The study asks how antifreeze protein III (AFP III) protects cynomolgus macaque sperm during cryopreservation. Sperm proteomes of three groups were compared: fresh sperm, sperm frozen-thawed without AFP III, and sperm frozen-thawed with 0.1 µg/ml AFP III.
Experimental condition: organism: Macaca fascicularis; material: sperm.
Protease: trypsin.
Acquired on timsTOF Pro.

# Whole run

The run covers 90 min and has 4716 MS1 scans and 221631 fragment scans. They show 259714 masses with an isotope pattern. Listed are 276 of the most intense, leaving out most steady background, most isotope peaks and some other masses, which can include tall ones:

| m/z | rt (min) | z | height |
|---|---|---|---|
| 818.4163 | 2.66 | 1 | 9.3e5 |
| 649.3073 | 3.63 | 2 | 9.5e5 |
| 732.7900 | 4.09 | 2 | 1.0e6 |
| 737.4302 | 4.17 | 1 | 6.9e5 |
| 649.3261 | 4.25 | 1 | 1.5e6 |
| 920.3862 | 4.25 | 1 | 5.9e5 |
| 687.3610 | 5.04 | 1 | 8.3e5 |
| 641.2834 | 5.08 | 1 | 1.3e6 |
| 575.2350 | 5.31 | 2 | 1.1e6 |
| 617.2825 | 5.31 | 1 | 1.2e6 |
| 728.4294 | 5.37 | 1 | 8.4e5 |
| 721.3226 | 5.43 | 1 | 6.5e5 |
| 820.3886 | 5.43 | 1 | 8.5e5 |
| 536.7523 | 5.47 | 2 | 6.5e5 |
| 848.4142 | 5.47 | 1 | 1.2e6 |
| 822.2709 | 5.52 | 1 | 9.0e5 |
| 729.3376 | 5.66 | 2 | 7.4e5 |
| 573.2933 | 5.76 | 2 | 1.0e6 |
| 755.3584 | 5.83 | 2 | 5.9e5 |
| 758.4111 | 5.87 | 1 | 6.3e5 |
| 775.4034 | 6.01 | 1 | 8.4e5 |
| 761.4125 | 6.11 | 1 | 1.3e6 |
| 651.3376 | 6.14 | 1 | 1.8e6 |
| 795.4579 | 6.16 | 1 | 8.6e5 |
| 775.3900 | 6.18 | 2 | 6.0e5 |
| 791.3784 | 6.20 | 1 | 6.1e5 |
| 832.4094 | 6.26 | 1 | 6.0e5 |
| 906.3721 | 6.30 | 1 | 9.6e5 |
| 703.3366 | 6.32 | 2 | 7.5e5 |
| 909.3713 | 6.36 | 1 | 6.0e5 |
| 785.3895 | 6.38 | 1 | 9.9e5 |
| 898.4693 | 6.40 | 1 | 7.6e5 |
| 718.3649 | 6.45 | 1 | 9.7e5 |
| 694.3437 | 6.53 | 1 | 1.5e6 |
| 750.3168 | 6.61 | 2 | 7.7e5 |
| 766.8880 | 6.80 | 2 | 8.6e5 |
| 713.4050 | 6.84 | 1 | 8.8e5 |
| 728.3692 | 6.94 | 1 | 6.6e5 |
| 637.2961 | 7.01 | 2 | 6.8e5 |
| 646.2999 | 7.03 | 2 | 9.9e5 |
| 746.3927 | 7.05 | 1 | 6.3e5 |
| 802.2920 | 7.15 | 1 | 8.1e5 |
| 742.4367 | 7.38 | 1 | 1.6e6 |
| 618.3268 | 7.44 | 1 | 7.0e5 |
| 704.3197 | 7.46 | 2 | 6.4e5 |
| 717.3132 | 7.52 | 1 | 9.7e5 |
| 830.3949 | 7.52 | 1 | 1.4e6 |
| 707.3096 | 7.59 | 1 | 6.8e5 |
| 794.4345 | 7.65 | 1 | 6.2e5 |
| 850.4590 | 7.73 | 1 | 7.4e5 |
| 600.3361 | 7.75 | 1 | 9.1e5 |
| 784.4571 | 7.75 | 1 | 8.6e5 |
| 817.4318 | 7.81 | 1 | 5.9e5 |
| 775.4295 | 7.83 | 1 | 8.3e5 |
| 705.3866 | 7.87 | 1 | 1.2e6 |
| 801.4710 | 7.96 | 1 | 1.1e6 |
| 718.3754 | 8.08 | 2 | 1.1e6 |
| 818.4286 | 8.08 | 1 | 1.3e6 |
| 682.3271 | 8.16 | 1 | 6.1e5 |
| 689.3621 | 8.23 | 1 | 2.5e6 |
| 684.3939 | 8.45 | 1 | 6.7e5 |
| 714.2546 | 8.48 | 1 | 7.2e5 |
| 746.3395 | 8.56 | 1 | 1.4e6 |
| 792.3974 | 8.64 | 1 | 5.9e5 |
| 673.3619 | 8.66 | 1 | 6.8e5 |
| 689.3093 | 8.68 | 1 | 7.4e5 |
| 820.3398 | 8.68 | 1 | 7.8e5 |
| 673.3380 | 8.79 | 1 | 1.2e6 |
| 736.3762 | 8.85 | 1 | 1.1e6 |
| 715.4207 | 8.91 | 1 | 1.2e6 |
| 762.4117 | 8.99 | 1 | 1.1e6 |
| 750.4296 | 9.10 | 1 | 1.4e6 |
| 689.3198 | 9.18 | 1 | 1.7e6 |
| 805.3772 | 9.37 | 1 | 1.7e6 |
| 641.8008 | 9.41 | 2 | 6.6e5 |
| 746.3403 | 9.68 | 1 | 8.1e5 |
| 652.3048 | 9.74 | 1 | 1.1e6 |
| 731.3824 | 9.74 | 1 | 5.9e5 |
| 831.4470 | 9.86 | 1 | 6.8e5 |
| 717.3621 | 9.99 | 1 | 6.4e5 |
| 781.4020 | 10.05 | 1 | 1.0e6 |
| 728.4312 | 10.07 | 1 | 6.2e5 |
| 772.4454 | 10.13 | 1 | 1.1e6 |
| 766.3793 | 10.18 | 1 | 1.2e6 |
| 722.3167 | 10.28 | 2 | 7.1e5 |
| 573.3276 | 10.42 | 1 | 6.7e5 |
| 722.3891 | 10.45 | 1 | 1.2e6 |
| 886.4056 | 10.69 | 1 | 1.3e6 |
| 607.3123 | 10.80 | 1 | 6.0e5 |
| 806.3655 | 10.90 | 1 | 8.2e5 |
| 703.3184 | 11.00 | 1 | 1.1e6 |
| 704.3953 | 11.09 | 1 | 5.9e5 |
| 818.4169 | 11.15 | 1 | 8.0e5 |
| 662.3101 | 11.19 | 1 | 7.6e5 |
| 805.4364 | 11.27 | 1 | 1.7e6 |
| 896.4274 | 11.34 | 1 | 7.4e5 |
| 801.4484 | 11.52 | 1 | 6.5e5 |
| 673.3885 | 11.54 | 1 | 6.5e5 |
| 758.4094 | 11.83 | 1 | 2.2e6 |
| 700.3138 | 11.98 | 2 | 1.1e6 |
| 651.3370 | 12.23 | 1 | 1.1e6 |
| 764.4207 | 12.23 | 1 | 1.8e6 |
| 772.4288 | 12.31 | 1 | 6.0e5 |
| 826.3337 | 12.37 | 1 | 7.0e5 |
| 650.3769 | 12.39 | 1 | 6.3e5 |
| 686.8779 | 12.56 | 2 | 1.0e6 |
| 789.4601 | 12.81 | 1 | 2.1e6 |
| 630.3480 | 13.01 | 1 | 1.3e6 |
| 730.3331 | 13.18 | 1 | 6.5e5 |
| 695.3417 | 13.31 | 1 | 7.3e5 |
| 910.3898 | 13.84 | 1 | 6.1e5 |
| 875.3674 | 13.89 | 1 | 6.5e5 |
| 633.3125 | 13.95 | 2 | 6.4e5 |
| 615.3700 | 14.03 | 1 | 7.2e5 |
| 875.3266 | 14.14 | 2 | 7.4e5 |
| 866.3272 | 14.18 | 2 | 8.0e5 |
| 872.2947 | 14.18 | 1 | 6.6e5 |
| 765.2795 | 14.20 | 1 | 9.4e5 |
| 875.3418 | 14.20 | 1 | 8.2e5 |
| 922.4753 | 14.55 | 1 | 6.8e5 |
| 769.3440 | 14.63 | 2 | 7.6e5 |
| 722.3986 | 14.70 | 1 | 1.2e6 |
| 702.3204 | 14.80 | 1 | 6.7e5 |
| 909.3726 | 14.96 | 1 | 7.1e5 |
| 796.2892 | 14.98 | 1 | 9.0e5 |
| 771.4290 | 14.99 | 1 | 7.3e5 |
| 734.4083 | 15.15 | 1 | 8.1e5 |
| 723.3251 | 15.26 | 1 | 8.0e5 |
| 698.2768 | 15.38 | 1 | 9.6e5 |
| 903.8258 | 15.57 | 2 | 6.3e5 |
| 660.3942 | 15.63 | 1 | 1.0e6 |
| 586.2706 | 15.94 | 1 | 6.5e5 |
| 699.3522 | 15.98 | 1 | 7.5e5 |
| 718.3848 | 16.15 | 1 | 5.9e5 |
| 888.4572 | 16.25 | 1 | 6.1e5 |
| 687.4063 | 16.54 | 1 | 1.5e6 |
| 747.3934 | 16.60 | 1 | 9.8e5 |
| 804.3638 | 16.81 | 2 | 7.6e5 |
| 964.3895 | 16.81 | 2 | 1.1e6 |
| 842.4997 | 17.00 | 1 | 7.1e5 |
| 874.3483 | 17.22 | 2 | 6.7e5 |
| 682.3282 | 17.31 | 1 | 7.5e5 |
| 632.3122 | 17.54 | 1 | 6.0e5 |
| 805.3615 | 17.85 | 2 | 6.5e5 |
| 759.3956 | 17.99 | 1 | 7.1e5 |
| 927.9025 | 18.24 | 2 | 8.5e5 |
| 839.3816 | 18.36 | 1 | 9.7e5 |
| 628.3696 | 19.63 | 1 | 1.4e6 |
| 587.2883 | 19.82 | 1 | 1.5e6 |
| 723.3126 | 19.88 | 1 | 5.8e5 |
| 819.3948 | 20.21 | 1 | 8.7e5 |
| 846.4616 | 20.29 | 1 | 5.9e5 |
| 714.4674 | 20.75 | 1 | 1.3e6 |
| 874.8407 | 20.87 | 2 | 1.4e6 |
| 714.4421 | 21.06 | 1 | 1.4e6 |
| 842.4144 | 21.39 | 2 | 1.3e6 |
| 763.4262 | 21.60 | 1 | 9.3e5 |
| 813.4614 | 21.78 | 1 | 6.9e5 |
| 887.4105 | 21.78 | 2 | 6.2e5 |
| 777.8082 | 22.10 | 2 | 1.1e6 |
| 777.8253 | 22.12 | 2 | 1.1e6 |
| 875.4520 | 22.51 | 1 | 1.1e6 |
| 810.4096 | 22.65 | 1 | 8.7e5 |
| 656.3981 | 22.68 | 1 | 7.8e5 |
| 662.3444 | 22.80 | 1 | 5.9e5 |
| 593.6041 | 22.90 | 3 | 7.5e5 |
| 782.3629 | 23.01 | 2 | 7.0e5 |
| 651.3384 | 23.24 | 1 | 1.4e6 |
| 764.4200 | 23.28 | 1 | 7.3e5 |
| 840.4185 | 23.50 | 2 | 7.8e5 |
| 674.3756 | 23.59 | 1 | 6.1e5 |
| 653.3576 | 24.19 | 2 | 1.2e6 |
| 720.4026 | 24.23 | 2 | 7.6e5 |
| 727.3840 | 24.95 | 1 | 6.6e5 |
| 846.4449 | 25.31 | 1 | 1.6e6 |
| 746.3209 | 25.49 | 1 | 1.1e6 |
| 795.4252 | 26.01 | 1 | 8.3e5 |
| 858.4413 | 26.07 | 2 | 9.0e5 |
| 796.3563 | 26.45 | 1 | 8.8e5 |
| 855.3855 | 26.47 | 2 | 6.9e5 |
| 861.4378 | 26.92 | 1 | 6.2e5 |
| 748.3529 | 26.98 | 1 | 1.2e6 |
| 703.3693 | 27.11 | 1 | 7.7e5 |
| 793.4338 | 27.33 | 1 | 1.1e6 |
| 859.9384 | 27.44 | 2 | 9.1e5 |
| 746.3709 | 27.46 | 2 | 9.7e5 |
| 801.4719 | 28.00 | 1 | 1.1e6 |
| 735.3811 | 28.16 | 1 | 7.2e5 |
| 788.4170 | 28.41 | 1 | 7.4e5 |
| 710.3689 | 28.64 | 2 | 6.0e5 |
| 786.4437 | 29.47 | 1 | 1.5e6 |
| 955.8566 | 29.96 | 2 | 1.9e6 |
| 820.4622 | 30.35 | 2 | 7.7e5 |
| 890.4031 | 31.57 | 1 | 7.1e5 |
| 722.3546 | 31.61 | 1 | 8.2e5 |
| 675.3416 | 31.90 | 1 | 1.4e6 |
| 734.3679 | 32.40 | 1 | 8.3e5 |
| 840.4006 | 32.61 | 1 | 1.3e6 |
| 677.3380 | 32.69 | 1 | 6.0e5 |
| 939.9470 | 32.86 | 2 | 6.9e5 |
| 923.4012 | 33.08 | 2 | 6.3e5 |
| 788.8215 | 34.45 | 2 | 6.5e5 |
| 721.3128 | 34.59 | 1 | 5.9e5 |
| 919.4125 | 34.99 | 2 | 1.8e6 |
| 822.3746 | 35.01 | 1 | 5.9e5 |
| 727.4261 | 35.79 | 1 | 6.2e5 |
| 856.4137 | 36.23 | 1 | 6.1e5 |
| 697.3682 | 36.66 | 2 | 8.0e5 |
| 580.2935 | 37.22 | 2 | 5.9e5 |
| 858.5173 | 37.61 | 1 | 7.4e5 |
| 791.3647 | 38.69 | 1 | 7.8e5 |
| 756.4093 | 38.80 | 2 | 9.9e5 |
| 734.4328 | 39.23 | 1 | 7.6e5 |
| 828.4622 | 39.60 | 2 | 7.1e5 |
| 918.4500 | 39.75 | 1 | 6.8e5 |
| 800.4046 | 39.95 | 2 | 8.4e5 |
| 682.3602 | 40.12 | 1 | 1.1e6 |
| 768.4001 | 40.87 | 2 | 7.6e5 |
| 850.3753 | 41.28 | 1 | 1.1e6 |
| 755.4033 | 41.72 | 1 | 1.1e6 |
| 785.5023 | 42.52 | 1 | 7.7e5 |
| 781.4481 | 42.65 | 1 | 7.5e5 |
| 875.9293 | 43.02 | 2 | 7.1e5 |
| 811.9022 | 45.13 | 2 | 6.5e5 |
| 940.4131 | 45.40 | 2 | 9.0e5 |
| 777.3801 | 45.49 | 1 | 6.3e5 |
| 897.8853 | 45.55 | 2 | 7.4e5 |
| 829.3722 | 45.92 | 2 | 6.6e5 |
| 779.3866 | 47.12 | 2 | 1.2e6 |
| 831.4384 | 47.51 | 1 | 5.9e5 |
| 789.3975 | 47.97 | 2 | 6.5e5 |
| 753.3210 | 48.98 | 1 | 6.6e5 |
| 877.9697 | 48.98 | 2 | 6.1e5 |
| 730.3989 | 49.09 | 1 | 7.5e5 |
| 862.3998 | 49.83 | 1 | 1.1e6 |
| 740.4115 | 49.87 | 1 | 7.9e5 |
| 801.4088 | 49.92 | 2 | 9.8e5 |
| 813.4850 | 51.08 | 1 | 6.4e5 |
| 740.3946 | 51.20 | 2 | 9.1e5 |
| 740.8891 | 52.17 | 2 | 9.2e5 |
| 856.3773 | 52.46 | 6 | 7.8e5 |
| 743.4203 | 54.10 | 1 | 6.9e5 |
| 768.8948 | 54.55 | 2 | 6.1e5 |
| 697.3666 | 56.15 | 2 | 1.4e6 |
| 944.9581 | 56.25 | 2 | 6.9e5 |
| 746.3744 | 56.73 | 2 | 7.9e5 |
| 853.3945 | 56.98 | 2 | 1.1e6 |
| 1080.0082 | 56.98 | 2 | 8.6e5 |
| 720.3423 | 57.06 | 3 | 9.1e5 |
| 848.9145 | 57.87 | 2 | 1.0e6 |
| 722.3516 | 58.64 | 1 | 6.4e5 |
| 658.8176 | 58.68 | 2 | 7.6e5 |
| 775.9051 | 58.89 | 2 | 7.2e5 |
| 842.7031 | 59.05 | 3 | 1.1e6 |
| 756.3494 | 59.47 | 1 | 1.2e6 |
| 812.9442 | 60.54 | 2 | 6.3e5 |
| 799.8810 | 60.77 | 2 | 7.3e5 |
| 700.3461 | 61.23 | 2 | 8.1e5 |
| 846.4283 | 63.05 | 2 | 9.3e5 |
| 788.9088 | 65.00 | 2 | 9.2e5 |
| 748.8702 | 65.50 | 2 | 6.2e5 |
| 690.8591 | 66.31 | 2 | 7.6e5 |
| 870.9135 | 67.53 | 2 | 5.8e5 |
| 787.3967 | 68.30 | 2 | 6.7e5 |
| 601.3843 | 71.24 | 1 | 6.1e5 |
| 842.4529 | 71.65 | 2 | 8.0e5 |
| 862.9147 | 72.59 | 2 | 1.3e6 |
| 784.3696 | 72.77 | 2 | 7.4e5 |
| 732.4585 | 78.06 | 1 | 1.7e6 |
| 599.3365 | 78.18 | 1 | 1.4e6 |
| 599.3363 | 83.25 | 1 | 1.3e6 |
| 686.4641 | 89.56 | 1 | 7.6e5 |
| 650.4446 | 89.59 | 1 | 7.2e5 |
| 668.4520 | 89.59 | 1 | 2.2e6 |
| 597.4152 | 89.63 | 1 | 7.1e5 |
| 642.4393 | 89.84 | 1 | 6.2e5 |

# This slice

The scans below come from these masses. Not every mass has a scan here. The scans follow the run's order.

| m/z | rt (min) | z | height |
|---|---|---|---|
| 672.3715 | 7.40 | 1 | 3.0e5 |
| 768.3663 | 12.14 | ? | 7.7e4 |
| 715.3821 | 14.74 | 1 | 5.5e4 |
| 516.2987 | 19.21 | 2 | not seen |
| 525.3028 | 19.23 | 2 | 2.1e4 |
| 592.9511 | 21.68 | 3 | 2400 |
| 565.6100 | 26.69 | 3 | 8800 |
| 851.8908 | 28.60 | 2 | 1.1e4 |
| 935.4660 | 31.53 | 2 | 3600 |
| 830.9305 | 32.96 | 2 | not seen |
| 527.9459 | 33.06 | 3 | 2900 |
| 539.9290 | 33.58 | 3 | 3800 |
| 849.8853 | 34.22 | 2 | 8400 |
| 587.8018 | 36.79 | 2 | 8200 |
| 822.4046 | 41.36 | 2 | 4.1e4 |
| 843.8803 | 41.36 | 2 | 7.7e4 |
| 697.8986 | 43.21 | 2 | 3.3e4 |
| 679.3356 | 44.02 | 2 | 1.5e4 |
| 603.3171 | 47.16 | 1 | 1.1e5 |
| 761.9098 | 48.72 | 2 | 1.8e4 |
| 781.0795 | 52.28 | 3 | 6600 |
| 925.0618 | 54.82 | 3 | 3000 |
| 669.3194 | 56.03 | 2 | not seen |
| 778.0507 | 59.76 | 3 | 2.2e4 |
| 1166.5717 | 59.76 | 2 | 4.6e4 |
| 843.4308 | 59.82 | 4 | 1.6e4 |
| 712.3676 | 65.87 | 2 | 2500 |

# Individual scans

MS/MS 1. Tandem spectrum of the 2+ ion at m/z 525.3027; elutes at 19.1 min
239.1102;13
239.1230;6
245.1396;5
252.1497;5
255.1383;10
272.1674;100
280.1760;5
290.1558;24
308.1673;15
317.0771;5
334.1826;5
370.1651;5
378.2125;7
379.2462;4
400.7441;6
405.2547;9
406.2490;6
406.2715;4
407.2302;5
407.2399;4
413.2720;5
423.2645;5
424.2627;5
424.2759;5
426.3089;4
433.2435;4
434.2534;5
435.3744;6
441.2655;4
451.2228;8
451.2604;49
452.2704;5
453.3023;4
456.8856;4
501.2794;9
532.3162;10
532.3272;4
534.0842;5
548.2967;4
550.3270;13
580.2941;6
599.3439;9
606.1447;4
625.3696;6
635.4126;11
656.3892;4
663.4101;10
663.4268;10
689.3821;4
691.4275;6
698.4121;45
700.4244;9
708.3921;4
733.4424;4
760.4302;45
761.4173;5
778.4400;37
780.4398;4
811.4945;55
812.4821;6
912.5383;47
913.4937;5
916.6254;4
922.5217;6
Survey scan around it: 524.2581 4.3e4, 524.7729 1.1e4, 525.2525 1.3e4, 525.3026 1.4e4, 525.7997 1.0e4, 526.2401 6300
Ion assignments: 239.1102 is b2, 255.1383 is y2-NH3, 272.1674 is y2, 334.1826 is b3-H2O, 370.1651 is y3-NH3, 406.2490 is y7++, 413.2720 is TLVV internal, 423.2645 is a4, 433.2435 is b4-H2O, 451.2604 is b4, 532.3162 is b5-H2O, 550.3270 is b5, 599.3439 is y5, 635.4126 is a6, 663.4101 is b6, 698.4121 is y6, 760.4302 is b7-H2O, 778.4400 is b7, 811.4945 is y7, 912.5383 is y8
Match: HTLVVLDPR, confident

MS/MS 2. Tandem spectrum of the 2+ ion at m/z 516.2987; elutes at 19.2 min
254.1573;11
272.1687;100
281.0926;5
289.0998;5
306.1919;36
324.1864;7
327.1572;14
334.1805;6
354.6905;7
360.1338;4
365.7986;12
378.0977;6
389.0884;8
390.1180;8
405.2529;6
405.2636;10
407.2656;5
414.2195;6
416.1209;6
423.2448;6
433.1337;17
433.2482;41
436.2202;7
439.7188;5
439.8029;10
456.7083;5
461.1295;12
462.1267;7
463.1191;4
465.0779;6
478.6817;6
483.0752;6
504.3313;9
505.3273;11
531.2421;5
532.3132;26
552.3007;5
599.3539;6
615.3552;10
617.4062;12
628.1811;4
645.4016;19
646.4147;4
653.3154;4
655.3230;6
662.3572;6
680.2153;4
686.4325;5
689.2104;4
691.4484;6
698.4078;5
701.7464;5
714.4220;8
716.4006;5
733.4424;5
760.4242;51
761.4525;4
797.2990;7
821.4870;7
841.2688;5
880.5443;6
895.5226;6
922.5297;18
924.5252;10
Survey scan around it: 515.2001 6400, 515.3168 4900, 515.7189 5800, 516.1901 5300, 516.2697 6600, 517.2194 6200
Relative to scan 1, this peptide measures about 18.01 Da lighter. The peaks in common include that scan's y2, y5 and y6. Shifted by that mass: that scan's b4 to 433.2482, b5 to 532.3132, b6 to 645.4016, b7 to 760.4242.
Ion assignments: 254.1573 is y2-H2O, 272.1687 is y2, 306.1919 is a3, 334.1805 is b3, 405.2529 is a4, 433.2482 is b4, 532.3132 is b5, 599.3539 is y5, 617.4062 is a6, 645.4016 is b6, 698.4078 is y6, 760.4242 is b7
Match: HT[-18.0106]LVVLDPR, probable

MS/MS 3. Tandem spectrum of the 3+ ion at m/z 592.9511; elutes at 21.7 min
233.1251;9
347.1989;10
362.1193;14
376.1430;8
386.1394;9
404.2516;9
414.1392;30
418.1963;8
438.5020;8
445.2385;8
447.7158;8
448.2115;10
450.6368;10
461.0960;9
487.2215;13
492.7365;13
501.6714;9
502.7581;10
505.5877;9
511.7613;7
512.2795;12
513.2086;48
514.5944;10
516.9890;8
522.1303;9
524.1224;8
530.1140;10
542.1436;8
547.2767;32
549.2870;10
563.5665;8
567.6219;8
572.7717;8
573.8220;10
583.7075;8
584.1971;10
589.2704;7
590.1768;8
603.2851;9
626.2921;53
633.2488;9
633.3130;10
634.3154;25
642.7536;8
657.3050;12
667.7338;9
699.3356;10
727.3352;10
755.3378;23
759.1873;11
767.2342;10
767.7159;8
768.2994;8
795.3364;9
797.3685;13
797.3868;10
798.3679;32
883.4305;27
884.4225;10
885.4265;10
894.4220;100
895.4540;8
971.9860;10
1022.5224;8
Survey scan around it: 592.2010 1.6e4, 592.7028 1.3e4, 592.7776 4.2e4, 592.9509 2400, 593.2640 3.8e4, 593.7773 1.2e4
Ion assignments: 347.1989 is y3, 414.1392 is b4-H2O, 447.7158 is y8++, 502.7581 is y9-H2O++, 511.7613 is y9++, 513.2086 is b5-H2O, 547.2767 is y5, 626.2921 is b6-H2O, 634.3154 is y6, 727.3352 is a7, 755.3378 is b7, 797.3868 is y7, 883.4305 is b8, 894.4220 is y8, 1022.5224 is y9
Match: QGDMVLE[-18.0106]KPYSEATAR, likely or QGD[-18.0106]MVLEKPYSEATAR, unlikely
Same sequence; the site is what is uncertain.

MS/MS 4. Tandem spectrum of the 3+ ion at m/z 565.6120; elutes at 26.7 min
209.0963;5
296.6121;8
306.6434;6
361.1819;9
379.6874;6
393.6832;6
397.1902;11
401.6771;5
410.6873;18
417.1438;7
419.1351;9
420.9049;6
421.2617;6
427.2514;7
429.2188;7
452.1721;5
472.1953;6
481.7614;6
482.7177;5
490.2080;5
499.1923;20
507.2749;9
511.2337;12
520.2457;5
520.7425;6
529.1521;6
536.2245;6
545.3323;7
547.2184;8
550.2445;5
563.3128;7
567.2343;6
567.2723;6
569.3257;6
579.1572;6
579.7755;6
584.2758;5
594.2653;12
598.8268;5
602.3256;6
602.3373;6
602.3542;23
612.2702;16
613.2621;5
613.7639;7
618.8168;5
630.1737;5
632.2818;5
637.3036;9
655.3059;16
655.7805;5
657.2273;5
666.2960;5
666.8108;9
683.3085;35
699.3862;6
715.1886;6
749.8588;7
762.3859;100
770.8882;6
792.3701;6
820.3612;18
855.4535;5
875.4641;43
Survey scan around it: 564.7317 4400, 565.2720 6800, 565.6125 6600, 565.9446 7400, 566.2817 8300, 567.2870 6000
Ion assignments: 306.6434 is b5++, 401.6771 is b7-H2O++, 410.6873 is b7++, 499.1923 is b4, 545.3323 is y5, 584.2758 is a5, 594.2653 is b5-H2O, 598.8268 is y11++, 602.3542 is y6, 612.2702 is b5, 683.3085 is b6, 762.3859 is y7, 792.3701 is a7, 820.3612 is b7, 875.4641 is y8
Match: YDHT[-18.0106]LAHIC[+57.0215]GGTLVR, possible or YD[-18.0106]HTLAHIC[+57.0215]GGTLVR, unlikely
Same sequence; the site is what is uncertain.

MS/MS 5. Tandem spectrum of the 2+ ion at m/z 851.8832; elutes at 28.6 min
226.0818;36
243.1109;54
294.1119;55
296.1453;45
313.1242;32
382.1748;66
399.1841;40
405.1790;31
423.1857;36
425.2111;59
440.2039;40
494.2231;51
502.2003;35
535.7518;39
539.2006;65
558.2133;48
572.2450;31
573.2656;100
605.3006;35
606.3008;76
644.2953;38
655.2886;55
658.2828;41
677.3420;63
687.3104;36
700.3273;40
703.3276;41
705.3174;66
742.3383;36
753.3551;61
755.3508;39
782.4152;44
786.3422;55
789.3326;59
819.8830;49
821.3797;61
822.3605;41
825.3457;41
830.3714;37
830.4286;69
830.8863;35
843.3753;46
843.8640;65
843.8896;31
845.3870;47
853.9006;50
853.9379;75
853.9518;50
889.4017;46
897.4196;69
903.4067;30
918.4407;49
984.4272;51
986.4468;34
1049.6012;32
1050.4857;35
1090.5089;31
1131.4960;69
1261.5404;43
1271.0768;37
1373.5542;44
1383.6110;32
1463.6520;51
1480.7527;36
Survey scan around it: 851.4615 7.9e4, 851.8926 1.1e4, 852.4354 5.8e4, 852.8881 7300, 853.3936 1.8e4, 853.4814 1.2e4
Ion assignments: 226.0818 is b2-NH3, 243.1109 is b2, 405.1790 is y3-H2O, 423.1857 is y3, 425.2111 is b4-H2O, 440.2039 is y7-H2O++, 494.2231 is y4, 687.3104 is y11++, 705.3174 is b12++, 786.3422 is y13-NH3++, 789.3326 is b7-NH3, 819.8830 is parent-CH4SO++, 843.3753 is parent-NH3++, 889.4017 is b8-H2O, 897.4196 is y7, 984.4272 is y8, 1131.4960 is y9
Match: NQSLEFSTMK[+43.0058]AEM[+15.9949]K, unlikely

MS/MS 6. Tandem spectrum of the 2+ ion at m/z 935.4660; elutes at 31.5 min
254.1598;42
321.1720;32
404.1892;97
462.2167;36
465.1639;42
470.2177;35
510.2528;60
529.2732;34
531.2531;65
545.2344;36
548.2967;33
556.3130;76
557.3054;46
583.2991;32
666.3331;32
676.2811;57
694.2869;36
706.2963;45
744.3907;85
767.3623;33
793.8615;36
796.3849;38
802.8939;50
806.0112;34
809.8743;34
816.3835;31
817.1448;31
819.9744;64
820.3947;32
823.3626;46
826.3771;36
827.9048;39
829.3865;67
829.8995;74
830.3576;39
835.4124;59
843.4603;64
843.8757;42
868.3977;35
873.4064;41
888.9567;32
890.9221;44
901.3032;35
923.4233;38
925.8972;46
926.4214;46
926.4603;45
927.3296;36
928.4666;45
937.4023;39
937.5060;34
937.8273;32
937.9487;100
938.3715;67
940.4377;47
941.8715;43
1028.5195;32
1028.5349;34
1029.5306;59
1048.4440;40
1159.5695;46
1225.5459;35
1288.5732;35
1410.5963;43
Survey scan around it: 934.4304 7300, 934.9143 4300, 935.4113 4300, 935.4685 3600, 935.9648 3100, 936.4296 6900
Ion assignments: 556.3130 is y6, 583.2991 is b6, 744.3907 is y8, 820.3947 is y17-H2O++, 829.3865 is y17++, 843.4603 is y9, 926.4603 is parent-H2O++, 1028.5349 is y11, 1159.5695 is y12
Match: VLGPSEQMGQVTSGPAVGR, probable

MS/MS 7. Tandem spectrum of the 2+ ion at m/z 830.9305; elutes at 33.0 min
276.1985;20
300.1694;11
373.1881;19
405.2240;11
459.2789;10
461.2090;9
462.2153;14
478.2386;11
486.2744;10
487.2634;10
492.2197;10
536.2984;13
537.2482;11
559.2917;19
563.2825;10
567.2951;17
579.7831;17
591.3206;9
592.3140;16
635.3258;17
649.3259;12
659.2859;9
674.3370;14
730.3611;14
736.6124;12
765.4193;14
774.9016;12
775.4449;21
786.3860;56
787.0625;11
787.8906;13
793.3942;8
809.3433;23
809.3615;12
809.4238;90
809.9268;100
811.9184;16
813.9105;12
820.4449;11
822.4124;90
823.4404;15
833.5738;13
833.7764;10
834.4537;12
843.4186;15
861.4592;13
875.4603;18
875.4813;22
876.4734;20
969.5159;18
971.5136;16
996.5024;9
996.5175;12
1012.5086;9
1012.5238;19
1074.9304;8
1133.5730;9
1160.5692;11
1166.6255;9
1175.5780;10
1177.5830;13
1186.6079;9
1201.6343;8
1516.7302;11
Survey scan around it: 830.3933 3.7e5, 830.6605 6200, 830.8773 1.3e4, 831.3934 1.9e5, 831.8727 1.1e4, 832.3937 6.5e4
Ion assignments: 373.1881 is b4, 461.2090 is y3-NH3, 478.2386 is y3, 486.2744 is b5, 579.7831 is y9-NH3++, 591.3206 is y4, 592.3140 is b11++, 649.3259 is b6, 730.3611 is y12-NH3++, 786.3860 is b7, 822.4124 is parent-NH3++, 843.4186 is b8, 875.4813 is y7, 1012.5238 is y8, 1166.6255 is b11-NH3, 1175.5780 is y9
Match: ALMGLYHGQVLC[+57.0215]K[+43.0058]K, probable or ALMGLYHGQVLC[+57.0215]KK[+43.0058], unlikely
Same sequence; the site is what is uncertain.

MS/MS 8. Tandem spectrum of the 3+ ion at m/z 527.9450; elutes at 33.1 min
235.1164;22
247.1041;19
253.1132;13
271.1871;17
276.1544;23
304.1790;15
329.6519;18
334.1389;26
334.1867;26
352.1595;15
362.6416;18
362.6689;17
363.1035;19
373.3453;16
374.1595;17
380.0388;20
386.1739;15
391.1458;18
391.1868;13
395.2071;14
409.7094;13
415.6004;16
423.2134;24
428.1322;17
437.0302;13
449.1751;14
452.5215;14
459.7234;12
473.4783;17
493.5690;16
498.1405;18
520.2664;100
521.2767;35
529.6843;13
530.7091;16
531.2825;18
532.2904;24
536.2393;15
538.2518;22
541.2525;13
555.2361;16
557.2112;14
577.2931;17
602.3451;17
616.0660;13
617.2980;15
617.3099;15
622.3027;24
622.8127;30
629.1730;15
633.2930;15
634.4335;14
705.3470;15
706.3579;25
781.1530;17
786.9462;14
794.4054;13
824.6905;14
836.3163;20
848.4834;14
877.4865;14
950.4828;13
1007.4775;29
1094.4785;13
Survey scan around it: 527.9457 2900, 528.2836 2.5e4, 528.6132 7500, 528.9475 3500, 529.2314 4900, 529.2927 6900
Ion assignments: 276.1544 is y2, 423.2134 is y3, 520.2664 is y4, 622.3027 is y10++, 706.3579 is y5, 1007.4775 is y8
Match: IKPHVDSVWPFEK, possible

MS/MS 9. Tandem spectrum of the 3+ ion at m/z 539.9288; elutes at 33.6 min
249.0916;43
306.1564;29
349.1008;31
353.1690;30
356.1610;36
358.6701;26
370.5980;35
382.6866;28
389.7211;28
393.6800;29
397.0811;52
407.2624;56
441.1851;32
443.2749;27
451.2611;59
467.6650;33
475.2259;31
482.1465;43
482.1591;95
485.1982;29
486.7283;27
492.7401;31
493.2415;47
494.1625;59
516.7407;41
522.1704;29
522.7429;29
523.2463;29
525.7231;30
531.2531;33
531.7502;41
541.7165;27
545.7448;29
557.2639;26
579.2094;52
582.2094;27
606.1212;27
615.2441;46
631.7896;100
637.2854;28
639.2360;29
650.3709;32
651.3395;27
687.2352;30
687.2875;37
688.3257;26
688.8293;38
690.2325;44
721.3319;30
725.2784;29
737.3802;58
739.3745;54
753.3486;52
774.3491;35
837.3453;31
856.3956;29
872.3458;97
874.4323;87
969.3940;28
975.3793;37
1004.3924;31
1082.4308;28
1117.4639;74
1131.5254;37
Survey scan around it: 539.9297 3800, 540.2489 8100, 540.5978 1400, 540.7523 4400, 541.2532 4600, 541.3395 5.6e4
Ion assignments: 407.2624 is y3, 492.7401 is y8-H2O++, 493.2415 is y8-NH3++, 557.2639 is y9-H2O++, 631.7896 is y10++, 688.3257 is y11++, 688.8293 is y11++ iso1, 737.3802 is y6, 874.4323 is y7, 1131.5254 is y9
Match: LELMEQHSQDFIK, confident

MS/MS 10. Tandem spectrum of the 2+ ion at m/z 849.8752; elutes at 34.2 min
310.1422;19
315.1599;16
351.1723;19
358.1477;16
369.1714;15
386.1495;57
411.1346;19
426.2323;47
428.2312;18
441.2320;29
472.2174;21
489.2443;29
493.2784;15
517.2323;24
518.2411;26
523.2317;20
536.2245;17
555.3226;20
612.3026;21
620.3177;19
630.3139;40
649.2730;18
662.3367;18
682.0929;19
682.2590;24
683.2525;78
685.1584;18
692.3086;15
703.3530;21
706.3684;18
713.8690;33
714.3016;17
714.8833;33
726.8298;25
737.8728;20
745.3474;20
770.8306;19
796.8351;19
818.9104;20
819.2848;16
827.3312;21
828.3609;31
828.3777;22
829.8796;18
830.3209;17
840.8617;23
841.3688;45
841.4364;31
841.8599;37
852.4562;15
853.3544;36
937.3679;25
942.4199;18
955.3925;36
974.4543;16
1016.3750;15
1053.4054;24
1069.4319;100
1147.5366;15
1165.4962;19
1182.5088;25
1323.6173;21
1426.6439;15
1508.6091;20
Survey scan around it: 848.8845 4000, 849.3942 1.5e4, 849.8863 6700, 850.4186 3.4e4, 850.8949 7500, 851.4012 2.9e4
Ion assignments: 386.1495 is b4-H2O, 489.2443 is a5, 517.2323 is b5, 612.3026 is b6-H2O, 630.3139 is b6, 682.2590 is y5, 745.3474 is b7, 828.3777 is b8-H2O, 840.8617 is parent-H2O++, 841.3688 is parent-NH3++, 853.3544 is y6, 937.3679 is y7-NH3, 1069.4319 is y8, 1165.4962 is y9-NH3, 1182.5088 is y9, 1426.6439 is y11
Match: ANSMLLDTK[+43.0058]C[+57.0215]MDTR, possible

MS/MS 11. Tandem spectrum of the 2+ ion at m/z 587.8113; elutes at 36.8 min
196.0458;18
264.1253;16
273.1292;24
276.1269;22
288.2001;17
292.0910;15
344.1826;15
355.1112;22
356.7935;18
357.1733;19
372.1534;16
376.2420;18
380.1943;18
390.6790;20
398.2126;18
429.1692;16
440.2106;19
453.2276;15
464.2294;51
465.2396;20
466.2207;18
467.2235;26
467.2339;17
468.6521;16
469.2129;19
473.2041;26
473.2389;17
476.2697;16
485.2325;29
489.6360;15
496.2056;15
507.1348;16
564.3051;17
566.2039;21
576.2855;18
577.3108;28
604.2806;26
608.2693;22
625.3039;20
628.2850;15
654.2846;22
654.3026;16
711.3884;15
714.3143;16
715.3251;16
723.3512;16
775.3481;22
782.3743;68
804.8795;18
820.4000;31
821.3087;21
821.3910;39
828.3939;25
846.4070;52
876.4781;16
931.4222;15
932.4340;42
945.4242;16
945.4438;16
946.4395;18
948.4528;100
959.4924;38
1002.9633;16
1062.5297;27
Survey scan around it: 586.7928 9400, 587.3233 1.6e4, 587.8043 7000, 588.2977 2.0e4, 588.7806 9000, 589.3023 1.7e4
Ion assignments: 464.2294 is y3, 466.2207 is y7-NH3++, 577.3108 is y4, 820.4000 is y6, 931.4222 is y7-NH3, 948.4528 is y7
Match: IIQENLWMK, probable

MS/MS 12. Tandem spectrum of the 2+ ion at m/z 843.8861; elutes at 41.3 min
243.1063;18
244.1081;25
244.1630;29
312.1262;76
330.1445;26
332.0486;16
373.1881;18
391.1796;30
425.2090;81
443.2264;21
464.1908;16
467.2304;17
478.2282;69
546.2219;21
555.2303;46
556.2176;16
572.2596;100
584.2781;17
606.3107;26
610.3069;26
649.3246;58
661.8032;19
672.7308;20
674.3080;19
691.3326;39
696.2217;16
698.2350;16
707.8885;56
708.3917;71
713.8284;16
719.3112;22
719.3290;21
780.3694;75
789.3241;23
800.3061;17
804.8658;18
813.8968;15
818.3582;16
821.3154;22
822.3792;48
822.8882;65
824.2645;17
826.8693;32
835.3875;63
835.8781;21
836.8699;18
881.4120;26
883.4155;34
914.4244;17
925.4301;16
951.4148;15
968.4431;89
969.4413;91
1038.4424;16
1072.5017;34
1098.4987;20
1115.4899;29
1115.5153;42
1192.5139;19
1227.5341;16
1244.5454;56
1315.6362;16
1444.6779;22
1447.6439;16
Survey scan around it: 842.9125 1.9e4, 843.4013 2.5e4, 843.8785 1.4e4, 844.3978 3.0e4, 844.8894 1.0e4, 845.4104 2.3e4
Ion assignments: 243.1063 is b2, 312.1262 is b3-H2O, 330.1445 is b3, 425.2090 is b4-H2O, 443.2264 is b4, 478.2282 is y4, 555.2303 is b5-NH3, 572.2596 is b5, 649.3246 is y5, 691.3326 is a6, 713.8284 is y12-H2O++, 719.3290 is b6, 780.3694 is y6, 789.3241 is b7-NH3, 835.3875 is parent-NH3++, 881.4120 is y7, 951.4148 is y8-NH3, 968.4431 is y8, 969.4413 is y8 iso1, 1038.4424 is b9, 1098.4987 is y9-NH3, 1115.5153 is y9, 1192.5139 is b10-NH3, 1227.5341 is y10-NH3, 1244.5454 is y10, 1444.6779 is y12
Match: NQSLEFSTMK[+43.0058]AEMK, probable

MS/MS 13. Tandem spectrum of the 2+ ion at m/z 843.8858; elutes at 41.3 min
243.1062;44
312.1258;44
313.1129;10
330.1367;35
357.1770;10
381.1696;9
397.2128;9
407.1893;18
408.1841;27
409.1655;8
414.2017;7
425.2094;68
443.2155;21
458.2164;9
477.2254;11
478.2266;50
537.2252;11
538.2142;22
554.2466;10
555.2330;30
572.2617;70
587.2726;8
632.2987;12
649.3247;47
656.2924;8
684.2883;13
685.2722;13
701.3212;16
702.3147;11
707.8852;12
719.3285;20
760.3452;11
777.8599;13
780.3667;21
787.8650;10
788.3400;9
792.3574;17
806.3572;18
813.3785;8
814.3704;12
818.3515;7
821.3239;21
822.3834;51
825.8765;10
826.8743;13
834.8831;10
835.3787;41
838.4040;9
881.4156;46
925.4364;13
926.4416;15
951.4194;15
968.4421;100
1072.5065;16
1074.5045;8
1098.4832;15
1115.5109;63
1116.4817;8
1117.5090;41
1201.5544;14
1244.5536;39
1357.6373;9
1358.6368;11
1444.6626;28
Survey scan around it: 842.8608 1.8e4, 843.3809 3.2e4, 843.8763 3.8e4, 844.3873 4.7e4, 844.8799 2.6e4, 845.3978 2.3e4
Same precursor as scan 12 and at about the same time. Shared peaks include scan 12's y4, y5, y6, y7, y8, y9, y10 and y12.
Ion assignments: 243.1062 is b2, 312.1258 is b3-H2O, 313.1129 is b3-NH3, 330.1367 is b3, 407.1893 is y3, 425.2094 is b4-H2O, 443.2155 is b4, 458.2164 is QSLE internal, 478.2266 is y4, 554.2466 is b5-H2O, 555.2330 is b5-NH3, 572.2617 is b5, 632.2987 is y5-NH3, 649.3247 is y5, 701.3212 is b6-H2O, 719.3285 is b6, 777.8599 is y13-H2O++, 780.3667 is y6, 788.3400 is b7-H2O, 806.3572 is b7, 834.8831 is parent-H2O++, 835.3787 is parent-NH3++, 881.4156 is y7, 951.4194 is y8-NH3, 968.4421 is y8, 1098.4832 is y9-NH3, 1115.5109 is y9, 1244.5536 is y10, 1357.6373 is y11, 1358.6368 is y11 iso1, 1444.6626 is y12
Match: NQSLEFSTMK[+43.0058]AEMK, probable

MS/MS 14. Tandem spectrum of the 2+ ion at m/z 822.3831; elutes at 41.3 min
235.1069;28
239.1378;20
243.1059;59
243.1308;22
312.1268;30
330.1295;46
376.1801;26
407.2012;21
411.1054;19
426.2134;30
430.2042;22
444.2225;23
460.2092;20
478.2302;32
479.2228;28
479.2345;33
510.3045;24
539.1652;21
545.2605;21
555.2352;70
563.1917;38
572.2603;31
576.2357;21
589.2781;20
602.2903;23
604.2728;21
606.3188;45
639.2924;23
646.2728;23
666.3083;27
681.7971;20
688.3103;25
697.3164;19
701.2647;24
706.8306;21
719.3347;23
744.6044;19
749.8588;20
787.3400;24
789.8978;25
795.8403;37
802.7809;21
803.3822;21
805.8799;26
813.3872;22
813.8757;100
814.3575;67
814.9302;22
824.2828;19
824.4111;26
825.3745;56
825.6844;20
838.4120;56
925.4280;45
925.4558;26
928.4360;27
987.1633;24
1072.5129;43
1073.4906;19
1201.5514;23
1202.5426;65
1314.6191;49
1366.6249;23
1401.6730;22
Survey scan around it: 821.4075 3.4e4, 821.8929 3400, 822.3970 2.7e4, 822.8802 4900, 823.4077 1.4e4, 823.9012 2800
Against scan 13, the neutral mass is about 43.01 Da lighter. Recurring here: scan 13's b2, b5, b6 and y4. Moved by the same mass: scan 13's y5 to 606.3188, y7 to 838.4120, y8 to 925.4558, y9 to 1072.5129, y10 to 1201.5514.
Ion assignments: 243.1059 is b2, 312.1268 is b3-H2O, 407.2012 is y3, 478.2302 is y4, 555.2352 is b5-NH3, 572.2603 is b5, 606.3188 is y5, 719.3347 is b6, 813.3872 is parent-H2O++, 813.8757 is parent-NH3++, 838.4120 is y7, 925.4558 is y8, 1072.5129 is y9, 1201.5514 is y10, 1314.6191 is y11, 1366.6249 is b12, 1401.6730 is y12
Match: NQSLEFSTMKAEMK, confident

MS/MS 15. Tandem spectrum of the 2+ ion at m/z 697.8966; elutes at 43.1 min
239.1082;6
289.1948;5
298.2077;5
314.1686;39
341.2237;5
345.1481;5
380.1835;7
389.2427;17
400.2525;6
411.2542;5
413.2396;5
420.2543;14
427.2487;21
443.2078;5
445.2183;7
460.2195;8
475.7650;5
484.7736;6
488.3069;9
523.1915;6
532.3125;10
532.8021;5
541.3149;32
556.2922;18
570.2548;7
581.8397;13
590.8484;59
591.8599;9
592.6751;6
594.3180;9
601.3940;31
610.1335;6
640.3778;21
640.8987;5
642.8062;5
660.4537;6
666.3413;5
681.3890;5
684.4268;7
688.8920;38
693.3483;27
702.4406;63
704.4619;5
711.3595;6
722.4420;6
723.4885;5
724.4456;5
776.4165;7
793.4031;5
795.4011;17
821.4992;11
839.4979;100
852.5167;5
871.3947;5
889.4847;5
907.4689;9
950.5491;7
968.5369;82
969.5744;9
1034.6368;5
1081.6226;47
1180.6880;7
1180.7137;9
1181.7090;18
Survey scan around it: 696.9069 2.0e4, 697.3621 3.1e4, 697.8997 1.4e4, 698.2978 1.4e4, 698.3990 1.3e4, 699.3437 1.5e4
Ion assignments: 314.1686 is b3, 389.2427 is y3, 411.2542 is y7-H2O++, 420.2543 is y7++, 427.2487 is b4, 475.7650 is y8-H2O++, 484.7736 is y8++, 488.3069 is y4, 532.3125 is y9-H2O++, 532.8021 is y9-NH3++, 541.3149 is y9++, 556.2922 is b5, 581.8397 is y10-H2O++, 590.8484 is y10++, 601.3940 is y5, 640.3778 is y11++, 684.4268 is y6-H2O, 688.8920 is parent-H2O++, 693.3483 is b6, 702.4406 is y6, 821.4992 is y7-H2O, 839.4979 is y7, 907.4689 is b8, 968.5369 is y8, 1081.6226 is y9, 1180.6880 is y10
Match: DVVLEHTIVTLR, confident

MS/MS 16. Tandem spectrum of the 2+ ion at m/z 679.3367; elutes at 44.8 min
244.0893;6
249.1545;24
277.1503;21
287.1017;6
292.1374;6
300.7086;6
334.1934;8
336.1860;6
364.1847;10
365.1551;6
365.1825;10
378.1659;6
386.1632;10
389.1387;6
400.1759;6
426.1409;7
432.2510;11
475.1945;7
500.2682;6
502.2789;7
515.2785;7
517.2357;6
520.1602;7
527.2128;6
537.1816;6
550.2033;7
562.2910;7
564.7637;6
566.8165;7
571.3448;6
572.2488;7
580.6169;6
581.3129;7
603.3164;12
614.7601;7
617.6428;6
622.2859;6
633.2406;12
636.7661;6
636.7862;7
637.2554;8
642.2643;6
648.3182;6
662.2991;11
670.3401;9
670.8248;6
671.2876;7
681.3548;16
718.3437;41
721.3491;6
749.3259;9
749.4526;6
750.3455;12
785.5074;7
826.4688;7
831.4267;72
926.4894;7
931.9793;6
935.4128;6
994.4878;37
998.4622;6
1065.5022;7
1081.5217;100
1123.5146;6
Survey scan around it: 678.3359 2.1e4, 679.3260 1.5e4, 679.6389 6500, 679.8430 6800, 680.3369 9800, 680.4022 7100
Ion assignments: 249.1545 is a2, 277.1503 is b2, 336.1860 is a3, 364.1847 is b3, 386.1632 is DGNV internal, 400.1759 is IDGN internal, 432.2510 is y3, 603.3164 is y5, 670.3401 is parent-H2O++, 670.8248 is parent-NH3++, 718.3437 is y6, 831.4267 is y7, 994.4878 is y8, 1081.5217 is y9
Match: YISYIDGNVWK, probable or YISYLDGNVWK, unlikely
Mass alone cannot separate the I and L versions.

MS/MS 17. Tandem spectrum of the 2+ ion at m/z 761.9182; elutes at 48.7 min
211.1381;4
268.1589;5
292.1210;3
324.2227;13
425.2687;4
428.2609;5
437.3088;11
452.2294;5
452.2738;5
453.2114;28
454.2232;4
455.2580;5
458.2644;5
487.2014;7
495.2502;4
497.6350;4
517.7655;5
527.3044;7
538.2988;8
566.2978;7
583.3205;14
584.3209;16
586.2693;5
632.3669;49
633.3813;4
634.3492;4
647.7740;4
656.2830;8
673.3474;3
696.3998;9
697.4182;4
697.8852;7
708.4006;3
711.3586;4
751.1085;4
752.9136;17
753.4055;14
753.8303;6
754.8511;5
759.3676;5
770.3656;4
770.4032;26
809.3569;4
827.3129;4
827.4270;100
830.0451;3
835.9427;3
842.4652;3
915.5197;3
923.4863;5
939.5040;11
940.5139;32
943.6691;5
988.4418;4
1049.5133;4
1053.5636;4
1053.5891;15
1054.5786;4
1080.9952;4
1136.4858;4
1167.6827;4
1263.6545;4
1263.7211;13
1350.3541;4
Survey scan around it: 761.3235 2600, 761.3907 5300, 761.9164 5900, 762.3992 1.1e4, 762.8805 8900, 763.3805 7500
Ion assignments: 324.2227 is PLL internal, 437.3088 is PLLL internal, 452.2294 is b4-H2O, 453.2114 is b4-NH3, 458.2644 is y4, 527.3044 is y10++, 566.2978 is b5-NH3, 583.3205 is b5, 632.3669 is y12++, 673.3474 is y6, 696.3998 is b6, 697.8852 is y13++, 752.9136 is parent-H2O++, 753.4055 is parent-NH3++, 770.4032 is y7, 827.4270 is y8, 923.4863 is y9-NH3, 940.5139 is y9, 1053.5891 is y10, 1263.7211 is y12
Match: QMPLLLGPNTPVSR, confident

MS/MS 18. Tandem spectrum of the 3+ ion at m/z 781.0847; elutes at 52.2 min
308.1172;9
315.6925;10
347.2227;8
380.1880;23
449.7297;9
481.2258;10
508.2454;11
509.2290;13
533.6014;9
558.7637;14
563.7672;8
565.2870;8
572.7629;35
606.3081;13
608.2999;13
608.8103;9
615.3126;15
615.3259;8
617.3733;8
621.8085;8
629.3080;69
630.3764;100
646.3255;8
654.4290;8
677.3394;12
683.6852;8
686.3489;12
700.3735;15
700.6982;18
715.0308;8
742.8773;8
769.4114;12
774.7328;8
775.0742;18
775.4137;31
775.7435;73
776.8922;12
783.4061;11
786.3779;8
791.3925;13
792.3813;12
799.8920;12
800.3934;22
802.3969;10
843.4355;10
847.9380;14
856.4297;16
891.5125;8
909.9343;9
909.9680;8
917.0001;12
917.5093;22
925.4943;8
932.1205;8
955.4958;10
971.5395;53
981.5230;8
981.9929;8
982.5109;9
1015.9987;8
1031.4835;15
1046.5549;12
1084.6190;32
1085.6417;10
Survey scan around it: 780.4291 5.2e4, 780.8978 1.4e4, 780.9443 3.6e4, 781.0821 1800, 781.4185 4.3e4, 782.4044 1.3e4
Ion assignments: 315.6925 is y6++, 347.2227 is y3, 380.1880 is b3, 509.2290 is b4, 563.7672 is b10-H2O++, 572.7629 is b10++, 608.2999 is b5, 629.3080 is b11++, 630.3764 is y6, 677.3394 is b12-NH3++, 700.3735 is y19+++, 742.8773 is b13++, 775.0742 is parent-H2O+++, 775.4137 is parent-NH3+++, 775.7435 is parent-NH3+++ iso1, 791.3925 is b14-NH3++, 799.8920 is b14++, 800.3934 is b14++ iso1, 856.4297 is b15++, 917.0001 is y17++, 917.5093 is y17++ iso1, 971.5395 is y9, 981.5230 is y18++, 1084.6190 is y10
Match: ELHEVGLHDNLLNNIPVSISK, confident

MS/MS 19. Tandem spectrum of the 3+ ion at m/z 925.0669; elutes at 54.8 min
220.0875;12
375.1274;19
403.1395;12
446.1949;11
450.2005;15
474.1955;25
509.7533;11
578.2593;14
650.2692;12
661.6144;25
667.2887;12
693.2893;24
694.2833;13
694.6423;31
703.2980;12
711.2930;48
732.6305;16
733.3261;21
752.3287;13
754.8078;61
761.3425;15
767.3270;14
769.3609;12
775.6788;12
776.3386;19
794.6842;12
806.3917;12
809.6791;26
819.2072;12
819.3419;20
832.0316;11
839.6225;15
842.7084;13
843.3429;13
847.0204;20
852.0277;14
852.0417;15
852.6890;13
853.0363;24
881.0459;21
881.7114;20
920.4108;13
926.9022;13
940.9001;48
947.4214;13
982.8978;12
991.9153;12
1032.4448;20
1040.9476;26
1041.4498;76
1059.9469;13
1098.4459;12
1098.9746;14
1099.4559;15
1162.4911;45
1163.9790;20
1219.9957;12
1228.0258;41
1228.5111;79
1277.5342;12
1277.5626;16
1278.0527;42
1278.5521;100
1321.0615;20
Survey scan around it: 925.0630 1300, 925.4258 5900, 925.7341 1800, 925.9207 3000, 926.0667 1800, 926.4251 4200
Ion assignments: 220.0875 is y2, 450.2005 is y4, 474.1955 is VDQM internal, 578.2593 is y5, 693.2893 is y6, 711.2930 is b13++, 754.8078 is b14++, 940.9001 is b17++, 982.8978 is b18-NH3++, 1032.4448 is b19-NH3++, 1040.9476 is b19++, 1162.4911 is b21++, 1228.0258 is b22++, 1277.5626 is b23++, 1321.0615 is b24++
Match: GHNDEDSLTHTDVSPFQTVDQMVSN, probable

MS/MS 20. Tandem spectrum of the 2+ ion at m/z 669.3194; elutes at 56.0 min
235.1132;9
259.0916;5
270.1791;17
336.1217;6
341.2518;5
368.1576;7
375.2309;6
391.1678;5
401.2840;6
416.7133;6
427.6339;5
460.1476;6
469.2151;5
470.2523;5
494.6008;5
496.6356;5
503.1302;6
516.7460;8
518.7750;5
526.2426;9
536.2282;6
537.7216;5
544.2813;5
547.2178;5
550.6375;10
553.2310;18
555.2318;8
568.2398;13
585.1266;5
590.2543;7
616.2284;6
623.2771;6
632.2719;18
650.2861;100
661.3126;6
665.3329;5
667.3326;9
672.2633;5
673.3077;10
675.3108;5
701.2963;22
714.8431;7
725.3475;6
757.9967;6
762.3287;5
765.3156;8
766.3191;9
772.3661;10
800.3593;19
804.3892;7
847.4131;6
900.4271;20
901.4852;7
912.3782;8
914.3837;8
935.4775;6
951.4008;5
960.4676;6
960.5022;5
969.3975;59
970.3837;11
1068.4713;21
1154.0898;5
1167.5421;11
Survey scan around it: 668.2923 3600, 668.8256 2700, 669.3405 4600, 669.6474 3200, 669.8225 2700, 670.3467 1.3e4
Ion assignments: 270.1791 is b3, 469.2151 is PHFS internal, 553.2310 is y4, 632.2719 is y5-H2O, 650.2861 is y5, 765.3156 is y6, 912.3782 is y7, 951.4008 is y8-H2O, 969.3975 is y8, 1068.4713 is y9, 1167.5421 is y10
Match: AVVVGFDPHFSY, confident

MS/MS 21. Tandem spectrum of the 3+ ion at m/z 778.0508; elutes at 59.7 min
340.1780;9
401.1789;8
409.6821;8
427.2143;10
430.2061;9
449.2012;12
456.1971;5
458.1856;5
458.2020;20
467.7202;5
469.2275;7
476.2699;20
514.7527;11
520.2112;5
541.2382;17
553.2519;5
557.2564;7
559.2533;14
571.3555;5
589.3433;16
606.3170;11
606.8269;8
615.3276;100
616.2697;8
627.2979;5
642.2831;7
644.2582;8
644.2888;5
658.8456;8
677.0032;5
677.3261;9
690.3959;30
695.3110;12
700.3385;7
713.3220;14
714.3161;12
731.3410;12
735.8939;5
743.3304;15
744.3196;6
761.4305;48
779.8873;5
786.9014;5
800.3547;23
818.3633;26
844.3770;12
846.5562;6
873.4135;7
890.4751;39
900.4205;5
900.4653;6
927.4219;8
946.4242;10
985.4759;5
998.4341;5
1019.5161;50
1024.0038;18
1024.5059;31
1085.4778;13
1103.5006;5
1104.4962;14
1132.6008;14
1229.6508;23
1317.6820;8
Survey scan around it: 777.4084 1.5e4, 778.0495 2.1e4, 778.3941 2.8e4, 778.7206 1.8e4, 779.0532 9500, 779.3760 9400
Ion assignments: 427.2143 is SPLE internal, 458.2020 is VPC[+57.0215]T internal, 469.2275 is PLEE internal, 476.2699 is y4, 589.3433 is y5, 606.3170 is y11-H2O++, 615.3276 is y11++, 616.2697 is a6, 644.2582 is b6, 658.8456 is y12++, 690.3959 is y6, 743.3304 is b7, 761.4305 is y7, 786.9014 is y15-NH3++, 844.3770 is b8, 890.4751 is y8, 927.4219 is b9-H2O, 1019.5161 is y9, 1024.0038 is y19++, 1024.5059 is y19++ iso1, 1085.4778 is b11-H2O, 1103.5006 is b11, 1132.6008 is y10, 1229.6508 is y11
Match: GEVPC[+57.0215]TVTTASPLEEATLSELK, confident

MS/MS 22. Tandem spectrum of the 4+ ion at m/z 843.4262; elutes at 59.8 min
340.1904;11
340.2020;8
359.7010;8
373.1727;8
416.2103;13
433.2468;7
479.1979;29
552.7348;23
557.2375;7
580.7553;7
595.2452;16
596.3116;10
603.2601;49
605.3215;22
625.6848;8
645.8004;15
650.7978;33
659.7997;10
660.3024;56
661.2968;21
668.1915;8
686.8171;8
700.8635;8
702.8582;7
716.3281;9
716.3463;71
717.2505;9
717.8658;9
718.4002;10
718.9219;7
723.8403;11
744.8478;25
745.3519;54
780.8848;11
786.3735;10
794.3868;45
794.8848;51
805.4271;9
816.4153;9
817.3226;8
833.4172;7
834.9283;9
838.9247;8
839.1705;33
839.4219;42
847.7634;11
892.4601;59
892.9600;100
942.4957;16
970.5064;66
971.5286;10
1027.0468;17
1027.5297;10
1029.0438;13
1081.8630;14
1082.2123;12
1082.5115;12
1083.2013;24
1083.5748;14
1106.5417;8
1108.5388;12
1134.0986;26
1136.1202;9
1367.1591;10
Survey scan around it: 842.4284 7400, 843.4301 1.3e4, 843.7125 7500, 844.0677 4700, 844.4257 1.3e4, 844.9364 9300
Ion assignments: 359.7010 is y7++, 373.1727 is b3, 416.2103 is y4-NH3, 479.1979 is b8++, 552.7348 is b9++, 603.2601 is b10++, 605.3215 is y6, 650.7978 is b11-H2O++, 659.7997 is b11++, 716.3463 is b12++, 718.4002 is y7, 744.8478 is b13++, 794.3868 is b14++, 794.8848 is b14++ iso1, 805.4271 is y22+++, 816.4153 is y8-NH3, 833.4172 is y8, 834.9283 is y15-H2O++, 838.9247 is parent-H2O++++, 839.1705 is parent-NH3++++, 839.4219 is parent-NH3++++ iso1, 892.4601 is y16++, 892.9600 is y16++ iso1, 970.5064 is y18++, 1027.0468 is y19++, 1083.5748 is y20++, 1106.5417 is y10, 1134.0986 is y21++
Match: KDEFDNAHFTLLGVPNKPLQC[+57.0215]LDITATGQK, probable

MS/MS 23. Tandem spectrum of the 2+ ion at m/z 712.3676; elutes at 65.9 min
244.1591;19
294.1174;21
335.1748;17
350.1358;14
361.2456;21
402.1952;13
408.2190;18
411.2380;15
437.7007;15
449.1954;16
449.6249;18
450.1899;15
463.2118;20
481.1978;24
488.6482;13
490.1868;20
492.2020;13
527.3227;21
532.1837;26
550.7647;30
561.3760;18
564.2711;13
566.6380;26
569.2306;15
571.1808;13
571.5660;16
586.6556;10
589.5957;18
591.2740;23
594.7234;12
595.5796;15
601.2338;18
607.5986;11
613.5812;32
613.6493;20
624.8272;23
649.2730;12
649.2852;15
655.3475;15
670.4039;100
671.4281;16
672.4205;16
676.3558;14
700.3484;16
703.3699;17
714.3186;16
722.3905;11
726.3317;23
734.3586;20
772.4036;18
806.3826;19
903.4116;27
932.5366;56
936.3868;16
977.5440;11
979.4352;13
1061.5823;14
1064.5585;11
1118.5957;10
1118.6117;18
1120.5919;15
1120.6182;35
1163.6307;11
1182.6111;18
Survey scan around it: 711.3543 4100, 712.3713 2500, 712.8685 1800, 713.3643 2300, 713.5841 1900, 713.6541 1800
Ion assignments: 244.1591 is y2, 492.2020 is b5, 624.8272 is y11-NH3++, 670.4039 is y6, 703.3699 is parent-H2O++, 932.5366 is y8, 936.3868 is b9-H2O, 1061.5823 is y9, 1118.6117 is y10
Match: SAFGEYVAEILPK, likely

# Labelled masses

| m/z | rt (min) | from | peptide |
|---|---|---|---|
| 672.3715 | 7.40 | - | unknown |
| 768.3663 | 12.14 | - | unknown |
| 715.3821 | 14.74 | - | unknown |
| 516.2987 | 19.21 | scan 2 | HT[-18.0106]LVVLDPR |
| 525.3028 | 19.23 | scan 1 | HTLVVLDPR |
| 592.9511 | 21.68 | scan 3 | QGDMVLE[-18.0106]KPYSEATAR (uncertain) |
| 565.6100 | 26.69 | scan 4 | YDHT[-18.0106]LAHIC[+57.0215]GGTLVR (site uncertain) |
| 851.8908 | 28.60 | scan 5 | NQSLEFSTMK[+43.0058]AEM[+15.9949]K (only a guess) |
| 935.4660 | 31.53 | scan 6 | VLGPSEQMGQVTSGPAVGR |
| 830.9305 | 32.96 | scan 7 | ALMGLYHGQVLC[+57.0215]K[+43.0058]K (site uncertain) |
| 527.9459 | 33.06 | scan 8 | IKPHVDSVWPFEK (uncertain) |
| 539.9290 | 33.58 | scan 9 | LELMEQHSQDFIK |
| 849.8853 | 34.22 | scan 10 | ANSMLLDTK[+43.0058]C[+57.0215]MDTR (only a guess) |
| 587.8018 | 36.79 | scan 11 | IIQENLWMK |
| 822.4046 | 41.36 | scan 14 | NQSLEFSTMKAEMK |
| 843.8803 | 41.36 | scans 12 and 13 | NQSLEFSTMK[+43.0058]AEMK |
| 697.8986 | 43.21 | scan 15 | DVVLEHTIVTLR |
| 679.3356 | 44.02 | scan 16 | YISYIDGNVWK |
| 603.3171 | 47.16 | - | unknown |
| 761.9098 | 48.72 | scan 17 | QMPLLLGPNTPVSR |
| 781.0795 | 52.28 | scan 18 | ELHEVGLHDNLLNNIPVSISK |
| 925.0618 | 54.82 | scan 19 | GHNDEDSLTHTDVSPFQTVDQMVSN |
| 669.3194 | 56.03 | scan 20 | AVVVGFDPHFSY |
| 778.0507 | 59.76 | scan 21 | GEVPC[+57.0215]TVTTASPLEEATLSELK |
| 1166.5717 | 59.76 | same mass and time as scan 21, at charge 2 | GEVPC[+57.0215]TVTTASPLEEATLSELK |
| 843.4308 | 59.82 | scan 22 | KDEFDNAHFTLLGVPNKPLQC[+57.0215]LDITATGQK |
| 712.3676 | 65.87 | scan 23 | SAFGEYVAEILPK (uncertain) |